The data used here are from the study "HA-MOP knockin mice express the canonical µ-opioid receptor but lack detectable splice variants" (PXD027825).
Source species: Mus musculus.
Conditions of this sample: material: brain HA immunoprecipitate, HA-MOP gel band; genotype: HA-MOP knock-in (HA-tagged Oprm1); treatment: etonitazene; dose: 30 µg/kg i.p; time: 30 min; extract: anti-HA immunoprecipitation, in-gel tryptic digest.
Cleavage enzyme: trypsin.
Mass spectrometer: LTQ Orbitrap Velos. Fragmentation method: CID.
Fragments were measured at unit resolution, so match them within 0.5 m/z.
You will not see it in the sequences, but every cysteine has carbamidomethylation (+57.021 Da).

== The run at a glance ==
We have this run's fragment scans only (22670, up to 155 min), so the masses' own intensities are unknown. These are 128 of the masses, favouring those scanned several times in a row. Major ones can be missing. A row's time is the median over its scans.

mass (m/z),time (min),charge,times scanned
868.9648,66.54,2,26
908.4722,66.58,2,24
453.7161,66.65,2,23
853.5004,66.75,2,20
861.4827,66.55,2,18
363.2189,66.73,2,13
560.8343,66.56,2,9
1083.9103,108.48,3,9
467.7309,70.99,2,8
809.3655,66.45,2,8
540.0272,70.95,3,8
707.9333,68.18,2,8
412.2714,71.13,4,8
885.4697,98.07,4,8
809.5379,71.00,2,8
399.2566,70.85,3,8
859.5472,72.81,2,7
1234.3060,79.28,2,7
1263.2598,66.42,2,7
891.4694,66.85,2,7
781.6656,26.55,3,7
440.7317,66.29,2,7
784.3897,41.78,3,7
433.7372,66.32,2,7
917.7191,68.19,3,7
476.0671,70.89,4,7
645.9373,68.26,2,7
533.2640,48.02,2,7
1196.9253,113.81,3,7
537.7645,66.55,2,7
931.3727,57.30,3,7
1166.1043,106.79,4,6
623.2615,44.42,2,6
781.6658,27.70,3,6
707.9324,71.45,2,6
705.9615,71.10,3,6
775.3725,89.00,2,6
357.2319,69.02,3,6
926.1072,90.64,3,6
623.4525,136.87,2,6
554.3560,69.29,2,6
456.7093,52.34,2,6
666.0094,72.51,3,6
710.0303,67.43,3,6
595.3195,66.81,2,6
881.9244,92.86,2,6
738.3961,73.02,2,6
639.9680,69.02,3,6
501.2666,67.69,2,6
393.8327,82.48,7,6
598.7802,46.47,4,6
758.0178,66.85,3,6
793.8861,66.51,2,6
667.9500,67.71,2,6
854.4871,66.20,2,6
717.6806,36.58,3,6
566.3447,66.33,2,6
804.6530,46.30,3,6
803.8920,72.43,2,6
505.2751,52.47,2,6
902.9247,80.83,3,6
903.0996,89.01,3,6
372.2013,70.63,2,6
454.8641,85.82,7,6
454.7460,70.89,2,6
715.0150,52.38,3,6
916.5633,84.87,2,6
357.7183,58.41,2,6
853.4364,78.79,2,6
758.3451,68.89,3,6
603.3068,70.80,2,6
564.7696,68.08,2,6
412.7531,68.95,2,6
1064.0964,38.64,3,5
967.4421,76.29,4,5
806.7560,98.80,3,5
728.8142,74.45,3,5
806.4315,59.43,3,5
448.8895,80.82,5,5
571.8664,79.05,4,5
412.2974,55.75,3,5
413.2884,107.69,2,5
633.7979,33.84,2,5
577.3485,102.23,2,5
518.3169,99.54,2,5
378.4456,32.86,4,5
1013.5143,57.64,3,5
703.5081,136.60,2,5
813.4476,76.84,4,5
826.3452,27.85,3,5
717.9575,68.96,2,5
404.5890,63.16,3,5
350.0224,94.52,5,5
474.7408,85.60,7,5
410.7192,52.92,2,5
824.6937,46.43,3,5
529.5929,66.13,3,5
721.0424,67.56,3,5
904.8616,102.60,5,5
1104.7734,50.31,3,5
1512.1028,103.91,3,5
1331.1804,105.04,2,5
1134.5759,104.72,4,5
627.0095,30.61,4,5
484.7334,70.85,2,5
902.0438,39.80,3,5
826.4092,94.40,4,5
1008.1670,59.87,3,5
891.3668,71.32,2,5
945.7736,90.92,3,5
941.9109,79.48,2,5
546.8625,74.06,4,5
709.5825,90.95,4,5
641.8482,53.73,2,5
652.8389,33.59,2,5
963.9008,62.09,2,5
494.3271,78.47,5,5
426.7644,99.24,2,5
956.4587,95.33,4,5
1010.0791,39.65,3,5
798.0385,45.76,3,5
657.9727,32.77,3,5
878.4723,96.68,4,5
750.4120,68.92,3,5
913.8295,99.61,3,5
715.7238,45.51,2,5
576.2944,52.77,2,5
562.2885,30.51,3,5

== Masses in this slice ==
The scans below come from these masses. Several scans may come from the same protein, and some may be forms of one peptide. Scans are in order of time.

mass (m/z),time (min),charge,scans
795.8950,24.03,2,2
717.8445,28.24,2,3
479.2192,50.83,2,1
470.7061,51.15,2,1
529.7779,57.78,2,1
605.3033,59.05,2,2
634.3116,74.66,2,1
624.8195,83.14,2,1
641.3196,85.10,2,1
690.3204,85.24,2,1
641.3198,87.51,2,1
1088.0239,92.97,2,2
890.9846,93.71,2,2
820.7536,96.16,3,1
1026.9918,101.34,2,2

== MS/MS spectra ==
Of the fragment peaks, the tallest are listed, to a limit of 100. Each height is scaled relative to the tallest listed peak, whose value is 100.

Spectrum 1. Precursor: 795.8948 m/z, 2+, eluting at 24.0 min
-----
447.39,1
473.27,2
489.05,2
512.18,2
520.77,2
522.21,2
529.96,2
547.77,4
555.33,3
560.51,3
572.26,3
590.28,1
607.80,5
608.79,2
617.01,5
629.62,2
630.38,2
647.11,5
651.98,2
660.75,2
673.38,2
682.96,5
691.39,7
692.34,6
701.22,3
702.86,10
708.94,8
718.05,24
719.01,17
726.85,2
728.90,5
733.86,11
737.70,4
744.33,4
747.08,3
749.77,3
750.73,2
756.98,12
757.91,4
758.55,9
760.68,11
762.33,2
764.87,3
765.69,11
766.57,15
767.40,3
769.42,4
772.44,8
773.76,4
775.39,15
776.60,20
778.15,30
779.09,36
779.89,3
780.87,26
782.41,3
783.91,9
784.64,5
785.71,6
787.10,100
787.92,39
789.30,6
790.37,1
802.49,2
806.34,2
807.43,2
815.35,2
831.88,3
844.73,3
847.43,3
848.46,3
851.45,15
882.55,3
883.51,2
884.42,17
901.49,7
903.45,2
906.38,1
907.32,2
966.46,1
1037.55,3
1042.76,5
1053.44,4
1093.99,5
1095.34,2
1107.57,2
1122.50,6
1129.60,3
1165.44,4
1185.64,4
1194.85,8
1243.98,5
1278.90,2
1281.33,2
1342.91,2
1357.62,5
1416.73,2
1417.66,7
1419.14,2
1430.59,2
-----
Proposed peptides: {"RRLETEDTSGSPSR": "99%"}
Protein: Lamin-B2 (Lmnb2, P21619)
Peak identities:
555.33: b_4
572.26: y_6-18
590.28: y_6
673.38: y_7-18
691.39: y_7
718.05: y_13^2+
787.10: parent-18^2+
789.30: y_8-17
790.37: y_8-17 iso1
882.55: b_7-18
1165.44: y_11
1417.66: y_13-17

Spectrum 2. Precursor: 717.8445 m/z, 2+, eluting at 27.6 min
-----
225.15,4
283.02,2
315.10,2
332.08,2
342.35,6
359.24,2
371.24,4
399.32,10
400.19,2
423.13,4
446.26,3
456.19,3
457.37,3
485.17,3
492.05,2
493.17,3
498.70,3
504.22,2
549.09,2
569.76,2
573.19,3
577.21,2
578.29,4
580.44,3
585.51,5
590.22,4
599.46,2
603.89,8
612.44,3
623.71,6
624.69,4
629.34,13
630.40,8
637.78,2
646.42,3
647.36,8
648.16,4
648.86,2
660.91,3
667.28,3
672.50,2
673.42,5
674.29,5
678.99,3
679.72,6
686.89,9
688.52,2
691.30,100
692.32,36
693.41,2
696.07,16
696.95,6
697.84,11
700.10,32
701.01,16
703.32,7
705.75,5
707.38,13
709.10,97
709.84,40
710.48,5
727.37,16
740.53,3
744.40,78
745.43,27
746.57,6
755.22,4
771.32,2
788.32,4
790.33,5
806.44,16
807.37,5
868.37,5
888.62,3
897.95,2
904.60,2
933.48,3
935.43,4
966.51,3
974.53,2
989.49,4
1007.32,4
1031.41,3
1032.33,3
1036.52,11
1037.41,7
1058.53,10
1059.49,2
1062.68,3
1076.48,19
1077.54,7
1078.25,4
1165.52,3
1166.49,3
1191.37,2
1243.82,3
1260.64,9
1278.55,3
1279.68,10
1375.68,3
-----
Compared with scan 1, this peptide measures about 156.10 Da lighter. Shared peaks include that scan's y_7 and y_11. Shifted by that mass: that scan's b_4 to 399.32 (b_3 here).
Proposed peptides: {"RLETEDTSGSPSR": "99%"}
Protein: Lamin-B2 (Lmnb2, P21619)
Peak identities:
359.24: y_3
371.24: a_3
399.32: b_3
400.19: b_3 iso1
446.26: y_4
612.44: b_5-17
629.34: b_5
673.42: y_7-18
691.30: y_7
692.32: y_7 iso1
709.10: parent-18^2+
727.37: b_6-17
744.40: b_6
745.43: b_6 iso1
788.32: y_8-18
806.44: y_8
807.37: y_8 iso1
935.43: y_9
989.49: b_9
1036.52: y_10
1037.41: y_10 iso1
1058.53: b_10-18
1076.48: b_10
1077.54: b_10 iso1
1165.52: y_11
1260.64: b_12
1278.55: y_12

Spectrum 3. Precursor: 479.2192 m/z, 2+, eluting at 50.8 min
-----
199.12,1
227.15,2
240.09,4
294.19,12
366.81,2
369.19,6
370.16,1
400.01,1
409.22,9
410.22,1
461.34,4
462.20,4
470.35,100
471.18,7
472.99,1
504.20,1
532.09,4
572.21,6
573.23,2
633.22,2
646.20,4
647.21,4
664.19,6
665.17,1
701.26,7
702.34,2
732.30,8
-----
Proposed peptides: {"QQEYDFK": "99%"}
Protein: Lamin-B2 (Lmnb2, P21619)
Peak identities:
240.09: b_2-17
294.19: y_2
369.19: b_3-17
370.16: b_3-17 iso1
409.22: y_3
410.22: y_3 iso1
470.35: parent-18^2+
532.09: b_4-17
572.21: y_4
573.23: y_4 iso1
646.20: b_5-18
647.21: b_5-17
664.19: b_5
665.17: b_5 iso1
701.26: y_5
702.34: y_5 iso1

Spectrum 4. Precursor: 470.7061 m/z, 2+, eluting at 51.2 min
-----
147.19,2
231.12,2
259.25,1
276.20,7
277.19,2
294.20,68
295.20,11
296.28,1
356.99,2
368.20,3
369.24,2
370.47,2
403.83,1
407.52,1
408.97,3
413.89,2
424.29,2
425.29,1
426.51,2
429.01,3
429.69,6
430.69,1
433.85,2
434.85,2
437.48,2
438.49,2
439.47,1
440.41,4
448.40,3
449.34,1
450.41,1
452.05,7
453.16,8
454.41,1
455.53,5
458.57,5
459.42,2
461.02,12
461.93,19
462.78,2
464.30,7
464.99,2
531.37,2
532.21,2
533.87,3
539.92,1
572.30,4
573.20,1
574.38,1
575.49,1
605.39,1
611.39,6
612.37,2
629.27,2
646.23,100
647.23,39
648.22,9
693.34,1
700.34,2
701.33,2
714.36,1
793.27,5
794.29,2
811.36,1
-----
Proposed peptides: {"[Gln->pyro-Glu]-QQEYDFK": "99%"}
Protein: Lamin-B2 (Lmnb2, P21619)
Peak identities:
276.20: y_2-18
294.20: y_2
461.93: parent-18^2+
572.30: y_4
573.20: y_4 iso1
794.29: b_6

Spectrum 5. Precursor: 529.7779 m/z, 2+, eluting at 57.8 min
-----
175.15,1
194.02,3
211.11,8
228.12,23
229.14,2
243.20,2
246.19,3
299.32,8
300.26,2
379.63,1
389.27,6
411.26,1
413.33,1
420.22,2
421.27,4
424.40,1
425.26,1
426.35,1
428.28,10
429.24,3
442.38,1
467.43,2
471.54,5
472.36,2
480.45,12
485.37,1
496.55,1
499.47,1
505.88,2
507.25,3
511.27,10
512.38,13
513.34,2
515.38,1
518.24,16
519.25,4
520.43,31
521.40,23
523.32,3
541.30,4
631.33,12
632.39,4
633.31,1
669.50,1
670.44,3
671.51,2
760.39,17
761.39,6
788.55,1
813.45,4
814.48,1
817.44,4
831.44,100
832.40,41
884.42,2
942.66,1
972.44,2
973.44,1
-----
Proposed peptides: {"VQAELEE[Methyl]AR": "90%"}
Protein: Lamin-B2 (Lmnb2, P21619)
Peak identities:
175.15: y_1
211.11: b_2-17
228.12: b_2
246.19: y_2
299.32: b_3
389.27: y_3
428.28: b_4
429.24: b_4 iso1
480.45: y_8^2+
518.24: y_4
519.25: y_4 iso1
520.43: parent-18^2+
523.32: b_5-18
541.30: b_5
631.33: y_5
632.39: y_5 iso1
670.44: b_6
671.51: b_6 iso1
760.39: y_6
761.39: y_6 iso1
831.44: y_7
832.40: y_7 iso1
884.42: b_8

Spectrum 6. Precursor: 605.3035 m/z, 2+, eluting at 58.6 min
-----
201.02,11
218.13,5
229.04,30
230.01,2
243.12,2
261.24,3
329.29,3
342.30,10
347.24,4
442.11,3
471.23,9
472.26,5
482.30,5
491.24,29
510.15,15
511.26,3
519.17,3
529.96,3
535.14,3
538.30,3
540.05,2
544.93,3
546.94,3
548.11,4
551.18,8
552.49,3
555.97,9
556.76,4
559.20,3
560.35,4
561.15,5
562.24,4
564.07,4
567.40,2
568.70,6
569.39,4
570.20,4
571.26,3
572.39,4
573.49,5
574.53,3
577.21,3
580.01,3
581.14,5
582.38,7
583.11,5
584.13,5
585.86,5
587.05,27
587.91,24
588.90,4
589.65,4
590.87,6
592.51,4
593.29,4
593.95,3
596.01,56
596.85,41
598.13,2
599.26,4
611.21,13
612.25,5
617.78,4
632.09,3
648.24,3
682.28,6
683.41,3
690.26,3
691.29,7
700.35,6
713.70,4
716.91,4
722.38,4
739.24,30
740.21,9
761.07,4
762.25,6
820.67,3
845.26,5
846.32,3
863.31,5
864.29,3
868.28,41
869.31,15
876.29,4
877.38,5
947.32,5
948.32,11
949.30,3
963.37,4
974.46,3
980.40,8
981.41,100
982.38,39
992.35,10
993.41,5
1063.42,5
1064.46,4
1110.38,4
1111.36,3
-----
Proposed peptides: {"VELEQTYQ[Deamidated]AK": "99%"}
Protein: Lamin-B2 (Lmnb2, P21619)
Peak identities:
201.02: a_2 or y_2-17
218.13: y_2
229.04: b_2
342.30: b_3
347.24: y_3
471.23: b_4
491.24: y_8^2+
510.15: y_4
511.26: y_4 iso1
555.97: y_9^2+
596.01: parent-18^2+
599.26: b_5
611.21: y_5
612.25: y_5 iso1
682.28: b_6-18
683.41: b_6-18 iso1
700.35: b_6
739.24: y_6
740.21: y_6 iso1
863.31: b_7
864.29: b_7 iso1
868.28: y_7
869.31: y_7 iso1
963.37: y_8-18
974.46: b_8-18
981.41: y_8
982.38: y_8 iso1
992.35: b_8
993.41: b_8 iso1
1063.42: b_9
1064.46: b_9 iso1
1110.38: y_9
1111.36: y_9 iso1

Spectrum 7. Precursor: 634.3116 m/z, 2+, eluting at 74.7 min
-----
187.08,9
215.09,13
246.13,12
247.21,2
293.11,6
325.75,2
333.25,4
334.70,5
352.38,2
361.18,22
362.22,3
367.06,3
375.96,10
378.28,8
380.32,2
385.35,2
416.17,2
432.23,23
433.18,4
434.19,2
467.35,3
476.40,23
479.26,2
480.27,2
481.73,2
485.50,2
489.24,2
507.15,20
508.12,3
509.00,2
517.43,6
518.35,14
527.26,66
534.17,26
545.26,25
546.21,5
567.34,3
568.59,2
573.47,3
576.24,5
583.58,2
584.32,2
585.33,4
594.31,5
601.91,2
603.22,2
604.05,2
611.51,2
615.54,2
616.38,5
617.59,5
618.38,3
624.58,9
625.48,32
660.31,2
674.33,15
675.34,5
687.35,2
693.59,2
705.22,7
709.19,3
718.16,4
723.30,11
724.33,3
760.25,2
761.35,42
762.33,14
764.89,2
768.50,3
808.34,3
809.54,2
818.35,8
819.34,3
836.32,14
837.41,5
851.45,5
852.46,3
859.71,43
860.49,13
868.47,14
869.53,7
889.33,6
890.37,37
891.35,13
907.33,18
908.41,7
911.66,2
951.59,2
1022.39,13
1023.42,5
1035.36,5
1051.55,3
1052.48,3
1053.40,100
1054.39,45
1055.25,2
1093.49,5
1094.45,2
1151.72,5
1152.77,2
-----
Proposed peptides: {"TLYESELADAR": "99%"}
Protein: Lamin-B2 (Lmnb2, P21619)
Peak identities:
187.08: a_2
215.09: b_2
246.13: y_2
361.18: y_3
362.22: y_3 iso1
378.28: b_3
432.23: y_4
433.18: y_4 iso1
479.26: a_4
507.15: b_4
508.12: b_4 iso1
518.35: y_9-18^2+
527.26: y_9^2+
545.26: y_5
546.21: y_5 iso1
576.24: b_5-18
594.31: b_5
625.48: parent-18^2+
674.33: y_6
675.34: y_6 iso1
705.22: b_6-18
723.30: b_6
724.33: b_6 iso1
761.35: y_7
762.33: y_7 iso1
808.34: a_7
818.35: b_7-18
819.34: b_7-18 iso1
836.32: b_7
837.41: b_7 iso1
889.33: b_8-18
890.37: y_8
891.35: y_8 iso1
907.33: b_8
908.41: b_8 iso1
1022.39: b_9
1023.42: b_9 iso1
1035.36: y_9-18
1053.40: y_9
1054.39: y_9 iso1
1093.49: b_10
1094.45: b_10 iso1

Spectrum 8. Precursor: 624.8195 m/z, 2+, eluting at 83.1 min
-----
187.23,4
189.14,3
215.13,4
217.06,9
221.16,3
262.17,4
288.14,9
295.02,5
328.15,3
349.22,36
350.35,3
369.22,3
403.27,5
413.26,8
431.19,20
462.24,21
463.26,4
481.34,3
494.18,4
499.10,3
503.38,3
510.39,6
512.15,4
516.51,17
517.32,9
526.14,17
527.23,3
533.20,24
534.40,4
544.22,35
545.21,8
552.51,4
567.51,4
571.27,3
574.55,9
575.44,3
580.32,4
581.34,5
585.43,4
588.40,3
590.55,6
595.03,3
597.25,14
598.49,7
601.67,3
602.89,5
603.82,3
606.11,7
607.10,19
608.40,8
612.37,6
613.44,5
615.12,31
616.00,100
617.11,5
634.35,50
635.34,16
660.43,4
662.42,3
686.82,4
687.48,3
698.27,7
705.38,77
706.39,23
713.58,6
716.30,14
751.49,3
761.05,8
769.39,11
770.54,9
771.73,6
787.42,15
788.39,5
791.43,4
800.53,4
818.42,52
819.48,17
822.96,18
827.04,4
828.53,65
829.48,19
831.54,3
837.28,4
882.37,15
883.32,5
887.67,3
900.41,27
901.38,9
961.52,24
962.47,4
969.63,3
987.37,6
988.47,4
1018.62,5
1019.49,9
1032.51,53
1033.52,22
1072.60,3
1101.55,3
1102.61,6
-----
Proposed peptides: {"SEAE[Methyl]LATALSDK": "90%"}
Protein: Lamin-B2 (Lmnb2, P21619)
Peak identities:
189.14: a_2
217.06: b_2
262.17: y_2
288.14: b_3
349.22: y_3
350.35: y_3 iso1
403.27: a_4
431.19: b_4
462.24: y_4
463.26: y_4 iso1
526.14: b_5-18
533.20: y_5
534.40: y_5 iso1
544.22: b_5
545.21: b_5 iso1
597.25: b_6-18
616.00: parent-18^2+
634.35: y_6
635.34: y_6 iso1
698.27: b_7-18
705.38: y_7
706.39: y_7 iso1
716.30: b_7
769.39: b_8-18
787.42: b_8
788.39: b_8 iso1
800.53: y_8-18
818.42: y_8
819.48: y_8 iso1
882.37: b_9-18
883.32: b_9-18 iso1
900.41: b_9
901.38: b_9 iso1
961.52: y_9
962.47: y_9 iso1
1032.51: y_10
1033.52: y_10 iso1
1102.61: b_11

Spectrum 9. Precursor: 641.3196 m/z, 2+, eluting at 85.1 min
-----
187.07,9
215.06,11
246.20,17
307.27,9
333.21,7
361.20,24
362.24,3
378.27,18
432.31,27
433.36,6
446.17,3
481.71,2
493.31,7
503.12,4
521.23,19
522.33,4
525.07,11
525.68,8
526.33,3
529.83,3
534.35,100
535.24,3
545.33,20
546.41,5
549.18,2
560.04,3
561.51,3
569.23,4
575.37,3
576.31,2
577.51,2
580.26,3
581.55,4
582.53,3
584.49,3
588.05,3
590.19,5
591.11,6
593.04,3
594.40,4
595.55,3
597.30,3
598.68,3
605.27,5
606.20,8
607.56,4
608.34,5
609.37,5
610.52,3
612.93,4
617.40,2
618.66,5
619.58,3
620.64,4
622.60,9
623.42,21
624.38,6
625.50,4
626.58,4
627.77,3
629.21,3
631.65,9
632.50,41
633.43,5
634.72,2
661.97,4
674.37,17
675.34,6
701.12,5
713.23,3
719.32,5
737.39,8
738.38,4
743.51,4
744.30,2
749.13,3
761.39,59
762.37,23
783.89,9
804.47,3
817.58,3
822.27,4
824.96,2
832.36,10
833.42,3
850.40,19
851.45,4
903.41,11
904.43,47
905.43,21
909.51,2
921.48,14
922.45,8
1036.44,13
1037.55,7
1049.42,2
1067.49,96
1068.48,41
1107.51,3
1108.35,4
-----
Against scan 7, the neutral mass is about 14.02 Da heavier. Recurring here: scan 7's b_2, b_3, y_2, y_3, y_4, y_5, y_6 and y_7. Shifted by that mass: scan 7's b_4 to 521.23, b_5 to 608.34, b_6 to 737.39, b_7 to 850.40, b_8 to 921.48.
Proposed peptides: {"TLYE[Methyl]SELADAR": "90%"}
Protein: Lamin-B2 (Lmnb2, P21619)
Peak identities:
187.07: a_2
215.06: b_2
246.20: y_2
361.20: y_3
362.24: y_3 iso1
378.27: b_3
432.31: y_4
433.36: y_4 iso1
493.31: a_4
521.23: b_4
522.33: b_4 iso1
534.35: y_9^2+
545.33: y_5
546.41: y_5 iso1
608.34: b_5
632.50: parent-18^2+
674.37: y_6
675.34: y_6 iso1
719.32: b_6-18
737.39: b_6
738.38: b_6 iso1
761.39: y_7
762.37: y_7 iso1
832.36: b_7-18
833.42: b_7-18 iso1
850.40: b_7
851.45: b_7 iso1
903.41: b_8-18
904.43: y_8
905.43: y_8 iso1
921.48: b_8
922.45: b_8 iso1
1036.44: b_9
1037.55: b_9 iso1
1067.49: y_9
1068.48: y_9 iso1
1107.51: b_10

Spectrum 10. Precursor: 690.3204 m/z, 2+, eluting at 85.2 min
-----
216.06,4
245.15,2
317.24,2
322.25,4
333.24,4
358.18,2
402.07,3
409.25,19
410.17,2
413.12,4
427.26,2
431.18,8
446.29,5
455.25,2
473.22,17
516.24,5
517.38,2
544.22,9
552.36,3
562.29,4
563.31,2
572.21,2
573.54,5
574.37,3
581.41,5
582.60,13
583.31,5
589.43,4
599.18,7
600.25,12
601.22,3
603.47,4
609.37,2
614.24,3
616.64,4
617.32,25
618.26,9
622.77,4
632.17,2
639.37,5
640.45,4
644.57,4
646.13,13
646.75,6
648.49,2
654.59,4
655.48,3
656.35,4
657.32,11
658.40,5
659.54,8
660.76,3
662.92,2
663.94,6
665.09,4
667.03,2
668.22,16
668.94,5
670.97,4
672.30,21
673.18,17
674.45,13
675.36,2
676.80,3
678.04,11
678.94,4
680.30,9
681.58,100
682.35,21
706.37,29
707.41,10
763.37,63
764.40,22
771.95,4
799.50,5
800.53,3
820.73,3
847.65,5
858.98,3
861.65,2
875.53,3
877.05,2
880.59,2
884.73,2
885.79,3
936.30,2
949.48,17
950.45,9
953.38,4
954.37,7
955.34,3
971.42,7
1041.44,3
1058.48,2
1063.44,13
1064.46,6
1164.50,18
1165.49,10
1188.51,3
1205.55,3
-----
Proposed peptides: {"SQTNWGPGE[Methyl]SFR": "90%"}
Protein: Lamin-B2 (Lmnb2, P21619)
Peak identities:
216.06: b_2
317.24: b_3
322.25: y_2
409.25: y_3
410.17: y_3 iso1
413.12: b_4-18
431.18: b_4
552.36: y_4
599.18: b_5-18
600.25: b_5-17
601.22: b_5-17 iso1
609.37: y_5
617.32: b_5
618.26: b_5 iso1
656.35: b_6-18
657.32: b_6-17
658.40: b_6-17 iso1
674.45: b_6
675.36: b_6 iso1
681.58: parent-18^2+
706.37: y_6
707.41: y_6 iso1
763.37: y_7
764.40: y_7 iso1
949.48: y_8
950.45: y_8 iso1
953.38: b_9-18
954.37: b_9-17
955.34: b_9-17 iso1
971.42: b_9
1041.44: b_10-17
1058.48: b_10
1063.44: y_9
1064.46: y_9 iso1
1164.50: y_10
1165.49: y_10 iso1
1188.51: b_11-17
1205.55: b_11

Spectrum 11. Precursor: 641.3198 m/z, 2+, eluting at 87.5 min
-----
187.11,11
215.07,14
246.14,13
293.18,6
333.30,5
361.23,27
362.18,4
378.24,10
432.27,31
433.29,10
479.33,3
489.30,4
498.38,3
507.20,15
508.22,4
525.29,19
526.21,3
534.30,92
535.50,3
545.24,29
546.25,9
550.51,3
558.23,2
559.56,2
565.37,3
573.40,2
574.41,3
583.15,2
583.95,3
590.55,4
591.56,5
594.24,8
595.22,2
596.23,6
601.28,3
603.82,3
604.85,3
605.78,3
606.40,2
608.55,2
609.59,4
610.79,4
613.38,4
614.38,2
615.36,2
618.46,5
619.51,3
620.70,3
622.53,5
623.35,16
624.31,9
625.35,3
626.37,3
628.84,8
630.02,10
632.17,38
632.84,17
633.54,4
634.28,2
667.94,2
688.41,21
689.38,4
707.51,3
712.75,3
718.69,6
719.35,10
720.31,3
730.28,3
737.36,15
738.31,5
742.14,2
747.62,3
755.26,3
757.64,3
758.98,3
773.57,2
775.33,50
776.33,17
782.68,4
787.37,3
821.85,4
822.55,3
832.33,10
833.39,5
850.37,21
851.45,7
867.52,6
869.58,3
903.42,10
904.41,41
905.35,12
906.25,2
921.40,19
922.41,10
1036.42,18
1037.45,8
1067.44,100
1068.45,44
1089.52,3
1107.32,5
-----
The same precursor as scan 9, but 2 min later. A modification may sit on another residue here, which would move the fragments between the two sites. Shared peaks include that scan's b_9, y_2, y_3, y_4, y_5, y_8, y_9 and y_9^2+.
Proposed peptides: {"TLYESE[Methyl]LADAR": "90%"}
Protein: Lamin-B2 (Lmnb2, P21619)
Peak identities:
187.11: a_2
215.07: b_2
246.14: y_2
361.23: y_3
362.18: y_3 iso1
378.24: b_3
432.27: y_4
433.29: y_4 iso1
507.20: b_4
508.22: b_4 iso1
525.29: y_9-18^2+
534.30: y_9^2+
545.24: y_5
546.25: y_5 iso1
594.24: b_5
595.22: b_5 iso1
632.17: parent-18^2+
688.41: y_6
689.38: y_6 iso1
719.35: b_6-18
720.31: b_6-18 iso1
737.36: b_6
738.31: b_6 iso1
775.33: y_7
776.33: y_7 iso1
832.33: b_7-18
833.39: b_7-18 iso1
850.37: b_7
851.45: b_7 iso1
903.42: b_8-18
904.41: y_8
905.35: y_8 iso1
921.40: b_8
922.41: b_8 iso1
1036.42: b_9
1037.45: b_9 iso1
1067.44: y_9
1068.45: y_9 iso1
1089.52: b_10-18

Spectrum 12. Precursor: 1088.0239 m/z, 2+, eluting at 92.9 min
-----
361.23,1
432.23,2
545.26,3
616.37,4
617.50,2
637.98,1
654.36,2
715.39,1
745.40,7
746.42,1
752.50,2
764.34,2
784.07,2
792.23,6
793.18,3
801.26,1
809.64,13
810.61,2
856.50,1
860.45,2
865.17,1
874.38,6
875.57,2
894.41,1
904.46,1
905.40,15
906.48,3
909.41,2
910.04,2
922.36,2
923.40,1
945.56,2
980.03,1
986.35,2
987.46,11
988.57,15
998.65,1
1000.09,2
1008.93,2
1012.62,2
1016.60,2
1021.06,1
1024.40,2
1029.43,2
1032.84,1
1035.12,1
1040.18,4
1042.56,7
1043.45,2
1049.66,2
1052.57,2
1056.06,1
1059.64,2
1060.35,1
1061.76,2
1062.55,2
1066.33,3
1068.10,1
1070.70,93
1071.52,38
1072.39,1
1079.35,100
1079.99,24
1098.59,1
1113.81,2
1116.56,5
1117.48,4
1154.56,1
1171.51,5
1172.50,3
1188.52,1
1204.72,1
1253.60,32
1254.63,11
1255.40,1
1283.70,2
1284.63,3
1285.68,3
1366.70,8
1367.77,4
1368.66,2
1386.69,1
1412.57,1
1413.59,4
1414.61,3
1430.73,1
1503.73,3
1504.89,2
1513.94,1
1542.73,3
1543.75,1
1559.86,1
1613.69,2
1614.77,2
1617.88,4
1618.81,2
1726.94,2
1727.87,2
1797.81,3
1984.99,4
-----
Proposed peptides: {"QASAAENHIHELEEALAGER": "99%"}
Protein: Lamin-B2 (Lmnb2, P21619)
Peak identities:
432.23: y_4
545.26: y_5
616.37: y_6
617.50: y_6 iso1
745.40: y_7
746.42: y_7 iso1
752.50: y_13^2+
792.23: b_8-17
793.18: b_8-17 iso1
809.64: y_14^2+
874.38: y_8
875.57: y_8 iso1
905.40: b_9-17
906.48: b_9-17 iso1
909.41: y_16^2+
922.36: b_9
923.40: b_9 iso1
987.46: y_9
988.57: y_18^2+
1042.56: b_10-17
1043.45: b_10-17 iso1
1059.64: b_10
1079.35: parent-18^2+
1079.99: parent-17^2+
1116.56: y_10
1117.48: y_10 iso1
1171.51: b_11-17
1172.50: b_11-17 iso1
1253.60: y_11
1254.63: y_11 iso1
1284.63: b_12-17
1285.68: b_12-17 iso1
1366.70: y_12
1367.77: y_12 iso1
1413.59: b_13-17
1414.61: b_13-17 iso1
1503.73: y_13
1504.89: y_13 iso1
1542.73: b_14-17
1543.75: b_14-17 iso1
1617.88: y_14
1618.81: y_14 iso1
1797.81: b_17-17

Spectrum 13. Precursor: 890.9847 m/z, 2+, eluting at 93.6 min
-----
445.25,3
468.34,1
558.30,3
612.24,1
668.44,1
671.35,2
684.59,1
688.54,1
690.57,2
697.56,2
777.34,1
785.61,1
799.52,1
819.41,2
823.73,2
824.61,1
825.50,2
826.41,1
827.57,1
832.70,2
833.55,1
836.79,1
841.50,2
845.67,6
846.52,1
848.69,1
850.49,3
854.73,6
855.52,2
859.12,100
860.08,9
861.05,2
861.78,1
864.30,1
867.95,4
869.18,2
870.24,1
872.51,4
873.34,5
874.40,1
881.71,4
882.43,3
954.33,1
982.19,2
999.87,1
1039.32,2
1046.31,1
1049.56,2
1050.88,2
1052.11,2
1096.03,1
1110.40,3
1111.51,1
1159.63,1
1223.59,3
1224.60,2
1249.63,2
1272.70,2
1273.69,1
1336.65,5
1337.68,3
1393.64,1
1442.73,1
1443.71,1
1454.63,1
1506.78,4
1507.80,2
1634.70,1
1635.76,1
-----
Proposed peptides: {"M[Oxidation]RVESLSYQLLGLQK": "90%"}
Protein: Lamin-B2 (Lmnb2, P21619)
Peak identities:
445.25: y_4
558.30: y_5
1049.56: y_9
1110.40: b_9
1111.51: b_9 iso1
1223.59: b_10
1224.60: b_10 iso1
1249.63: y_11
1336.65: b_11
1337.68: b_11 iso1
1506.78: b_13
1507.80: b_13 iso1

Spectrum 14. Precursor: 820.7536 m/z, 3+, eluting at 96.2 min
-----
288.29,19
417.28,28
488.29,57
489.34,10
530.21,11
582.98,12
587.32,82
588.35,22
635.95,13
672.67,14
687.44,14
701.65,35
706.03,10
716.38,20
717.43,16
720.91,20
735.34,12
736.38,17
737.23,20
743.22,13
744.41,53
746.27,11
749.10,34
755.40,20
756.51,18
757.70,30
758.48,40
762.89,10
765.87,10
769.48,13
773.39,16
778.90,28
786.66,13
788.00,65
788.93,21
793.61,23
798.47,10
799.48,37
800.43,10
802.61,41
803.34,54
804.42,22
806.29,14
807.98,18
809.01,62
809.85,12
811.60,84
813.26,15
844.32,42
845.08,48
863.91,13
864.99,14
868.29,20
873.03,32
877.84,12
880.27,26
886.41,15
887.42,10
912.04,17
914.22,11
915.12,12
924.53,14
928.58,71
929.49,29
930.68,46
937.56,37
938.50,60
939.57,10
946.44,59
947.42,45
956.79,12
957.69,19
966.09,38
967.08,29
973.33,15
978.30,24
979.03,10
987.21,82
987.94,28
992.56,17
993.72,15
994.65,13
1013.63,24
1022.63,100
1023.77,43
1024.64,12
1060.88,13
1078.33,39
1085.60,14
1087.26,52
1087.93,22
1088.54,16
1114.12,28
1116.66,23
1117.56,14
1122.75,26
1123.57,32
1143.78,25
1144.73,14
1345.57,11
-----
Proposed peptides: {"SEAELATALSDKQGLETEVAELR": "99%"}
Protein: Lamin-B2 (Lmnb2, P21619)
Peak identities:
288.29: y_2 or b_3
417.28: y_3 or b_4
488.29: y_4
489.34: y_4 iso1
530.21: b_5
587.32: y_5
588.35: y_5 iso1
701.65: b_14^2+
716.38: y_6
744.41: y_13^2+
749.10: y_21^3+ or b_15-18^2+
755.40: b_8-18
757.70: b_15^2+
773.39: b_8
788.00: y_14^2+
844.32: y_15^2+
873.03: b_17^2+
880.27: y_16^2+
886.41: b_9
887.42: b_9 iso1
930.68: y_17^2+
937.56: b_18^2+
946.44: y_8
947.42: y_8 iso1
966.09: y_18^2+
973.33: b_10
987.21: b_19^2+
1013.63: b_20-18^2+ or y_19-18^2+
1022.63: y_19^2+ or b_20^2+
1087.26: y_20^2+ or b_21^2+
1088.54: b_11
1116.66: y_10
1117.56: y_10 iso1
1122.75: y_21^2+
1143.78: b_22^2+

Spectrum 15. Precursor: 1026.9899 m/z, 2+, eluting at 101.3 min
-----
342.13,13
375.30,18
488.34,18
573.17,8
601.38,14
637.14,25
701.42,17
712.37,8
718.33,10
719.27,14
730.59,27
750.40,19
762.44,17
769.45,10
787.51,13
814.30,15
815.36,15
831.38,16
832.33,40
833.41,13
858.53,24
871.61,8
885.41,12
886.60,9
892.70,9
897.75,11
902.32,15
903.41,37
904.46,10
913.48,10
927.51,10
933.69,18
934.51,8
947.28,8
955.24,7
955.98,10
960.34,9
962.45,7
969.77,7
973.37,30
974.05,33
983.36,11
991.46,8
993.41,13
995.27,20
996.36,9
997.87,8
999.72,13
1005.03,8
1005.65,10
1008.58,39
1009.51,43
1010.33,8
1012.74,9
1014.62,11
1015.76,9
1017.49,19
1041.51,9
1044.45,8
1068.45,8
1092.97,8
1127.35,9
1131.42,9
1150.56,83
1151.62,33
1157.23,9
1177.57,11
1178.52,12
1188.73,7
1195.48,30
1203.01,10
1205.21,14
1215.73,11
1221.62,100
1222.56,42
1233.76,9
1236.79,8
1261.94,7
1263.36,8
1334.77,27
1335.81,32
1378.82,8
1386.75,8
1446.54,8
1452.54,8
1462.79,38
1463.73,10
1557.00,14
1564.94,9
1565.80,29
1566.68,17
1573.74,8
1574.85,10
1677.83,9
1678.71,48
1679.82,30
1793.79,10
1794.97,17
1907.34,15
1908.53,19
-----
Proposed peptides: {"DAM[Oxidation]QQQ[Deamidated]LAEYQELLDIK": "40%", "DAM[Oxidation]QQ[Deamidated]QLAEYQELLDIK": "35%", "DAM[Oxidation]Q[Deamidated]QQLAEYQELLDIK": "25%"}
The peaks do not settle the modification site.
Protein: Lamin-B2 (Lmnb2, P21619)
Peak identities for the leading candidate:
375.30: y_3
488.34: y_4
573.17: b_5-17
601.38: y_5
712.37: y_6-18
719.27: b_6
730.59: y_6
814.30: b_7-18
815.36: b_7-17
832.33: b_7
833.41: b_7 iso1
858.53: y_7
885.41: b_8-18
903.41: b_8
904.46: b_8 iso1
969.77: y_16^2+
1150.56: y_9
1151.62: y_9 iso1
1177.57: b_10-18
1178.52: b_10-17
1195.48: b_10
1221.62: y_10
1222.56: y_10 iso1
1334.77: y_11
1452.54: b_12
1565.80: b_13
1566.68: b_13 iso1
1573.74: y_13-18
1574.85: y_13-17
1678.71: b_14
1679.82: b_14 iso1
1793.79: b_15

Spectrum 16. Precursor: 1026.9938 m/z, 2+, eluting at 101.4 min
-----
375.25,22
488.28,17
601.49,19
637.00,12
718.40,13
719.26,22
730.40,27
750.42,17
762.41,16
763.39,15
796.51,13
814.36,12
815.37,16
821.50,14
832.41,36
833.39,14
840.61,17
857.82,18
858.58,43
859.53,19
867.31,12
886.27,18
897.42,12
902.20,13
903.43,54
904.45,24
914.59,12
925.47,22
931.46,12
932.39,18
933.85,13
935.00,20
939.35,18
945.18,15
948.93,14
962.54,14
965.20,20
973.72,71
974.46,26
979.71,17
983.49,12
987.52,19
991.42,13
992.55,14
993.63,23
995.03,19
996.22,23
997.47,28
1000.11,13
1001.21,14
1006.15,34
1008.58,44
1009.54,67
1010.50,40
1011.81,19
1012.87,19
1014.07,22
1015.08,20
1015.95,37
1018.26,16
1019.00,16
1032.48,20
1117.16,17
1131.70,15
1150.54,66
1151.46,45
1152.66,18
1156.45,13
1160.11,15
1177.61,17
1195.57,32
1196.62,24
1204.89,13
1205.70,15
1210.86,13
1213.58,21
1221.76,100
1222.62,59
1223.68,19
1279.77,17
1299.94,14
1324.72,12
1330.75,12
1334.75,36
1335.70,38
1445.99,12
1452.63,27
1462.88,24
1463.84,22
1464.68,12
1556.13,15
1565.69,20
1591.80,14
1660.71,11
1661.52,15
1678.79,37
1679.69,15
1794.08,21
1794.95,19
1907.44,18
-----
Proposed peptides: {"DAM[Oxidation]QQQ[Deamidated]LAEYQELLDIK": "45%", "DAM[Oxidation]QQ[Deamidated]QLAEYQELLDIK": "45%", "DAM[Oxidation]Q[Deamidated]QQLAEYQELLDIK": "10%"}
The peaks do not settle the modification site.
Protein: Lamin-B2 (Lmnb2, P21619)
Peak identities for the leading candidate:
375.25: y_3
488.28: y_4
601.49: y_5
719.26: b_6
730.40: y_6
796.51: y_13^2+
814.36: b_7-18
815.37: b_7-17
832.41: b_7
833.39: b_7 iso1
858.58: y_7
859.53: y_7 iso1
903.43: b_8
904.45: b_8 iso1
1018.26: parent-18^2+
1032.48: b_9
1150.54: y_9
1151.46: y_9 iso1
1177.61: b_10-18
1195.57: b_10
1196.62: b_10 iso1
1221.76: y_10
1222.62: y_10 iso1
1334.75: y_11
1335.70: y_11 iso1
1452.63: b_12
1463.84: y_12
1464.68: y_12 iso1
1565.69: b_13
1591.80: y_13
1660.71: b_14-18
1678.79: b_14
1679.69: b_14 iso1

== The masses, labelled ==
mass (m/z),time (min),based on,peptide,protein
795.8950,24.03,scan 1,RRLETEDTSGSPSR,Lmnb2
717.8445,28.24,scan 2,RLETEDTSGSPSR,Lmnb2
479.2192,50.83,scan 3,QQEYDFK,Lmnb2
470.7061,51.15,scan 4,[Gln->pyro-Glu]-QQEYDFK,Lmnb2
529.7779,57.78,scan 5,VQAELEE[Methyl]AR,Lmnb2
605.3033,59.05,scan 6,VELEQTYQ[Deamidated]AK,Lmnb2
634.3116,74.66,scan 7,TLYESELADAR,Lmnb2
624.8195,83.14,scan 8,SEAE[Methyl]LATALSDK,Lmnb2
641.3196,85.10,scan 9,TLYE[Methyl]SELADAR,Lmnb2
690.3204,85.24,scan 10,SQTNWGPGE[Methyl]SFR,Lmnb2
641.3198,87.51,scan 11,TLYESE[Methyl]LADAR,Lmnb2
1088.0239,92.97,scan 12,QASAAENHIHELEEALAGER,Lmnb2
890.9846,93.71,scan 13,M[Oxidation]RVESLSYQLLGLQK,Lmnb2
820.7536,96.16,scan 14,SEAELATALSDKQGLETEVAELR,Lmnb2
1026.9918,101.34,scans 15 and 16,DAM[Oxidation]QQQ[Deamidated]LAEYQELLDIK (site uncertain),Lmnb2

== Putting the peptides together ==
- Scans 1, 2, 3, 4, 5, 6, 7, 8, 9, 10, 11, 12, 13, 14, 15 and 16: 12 peptides of Lamin-B2 (Lmnb2, P21619). These scans cover residues 72-82, 102-110, 137-159, 227-233, 254-263, 290-324, 343-359, 417-430 and 526-537 of its 596 residues.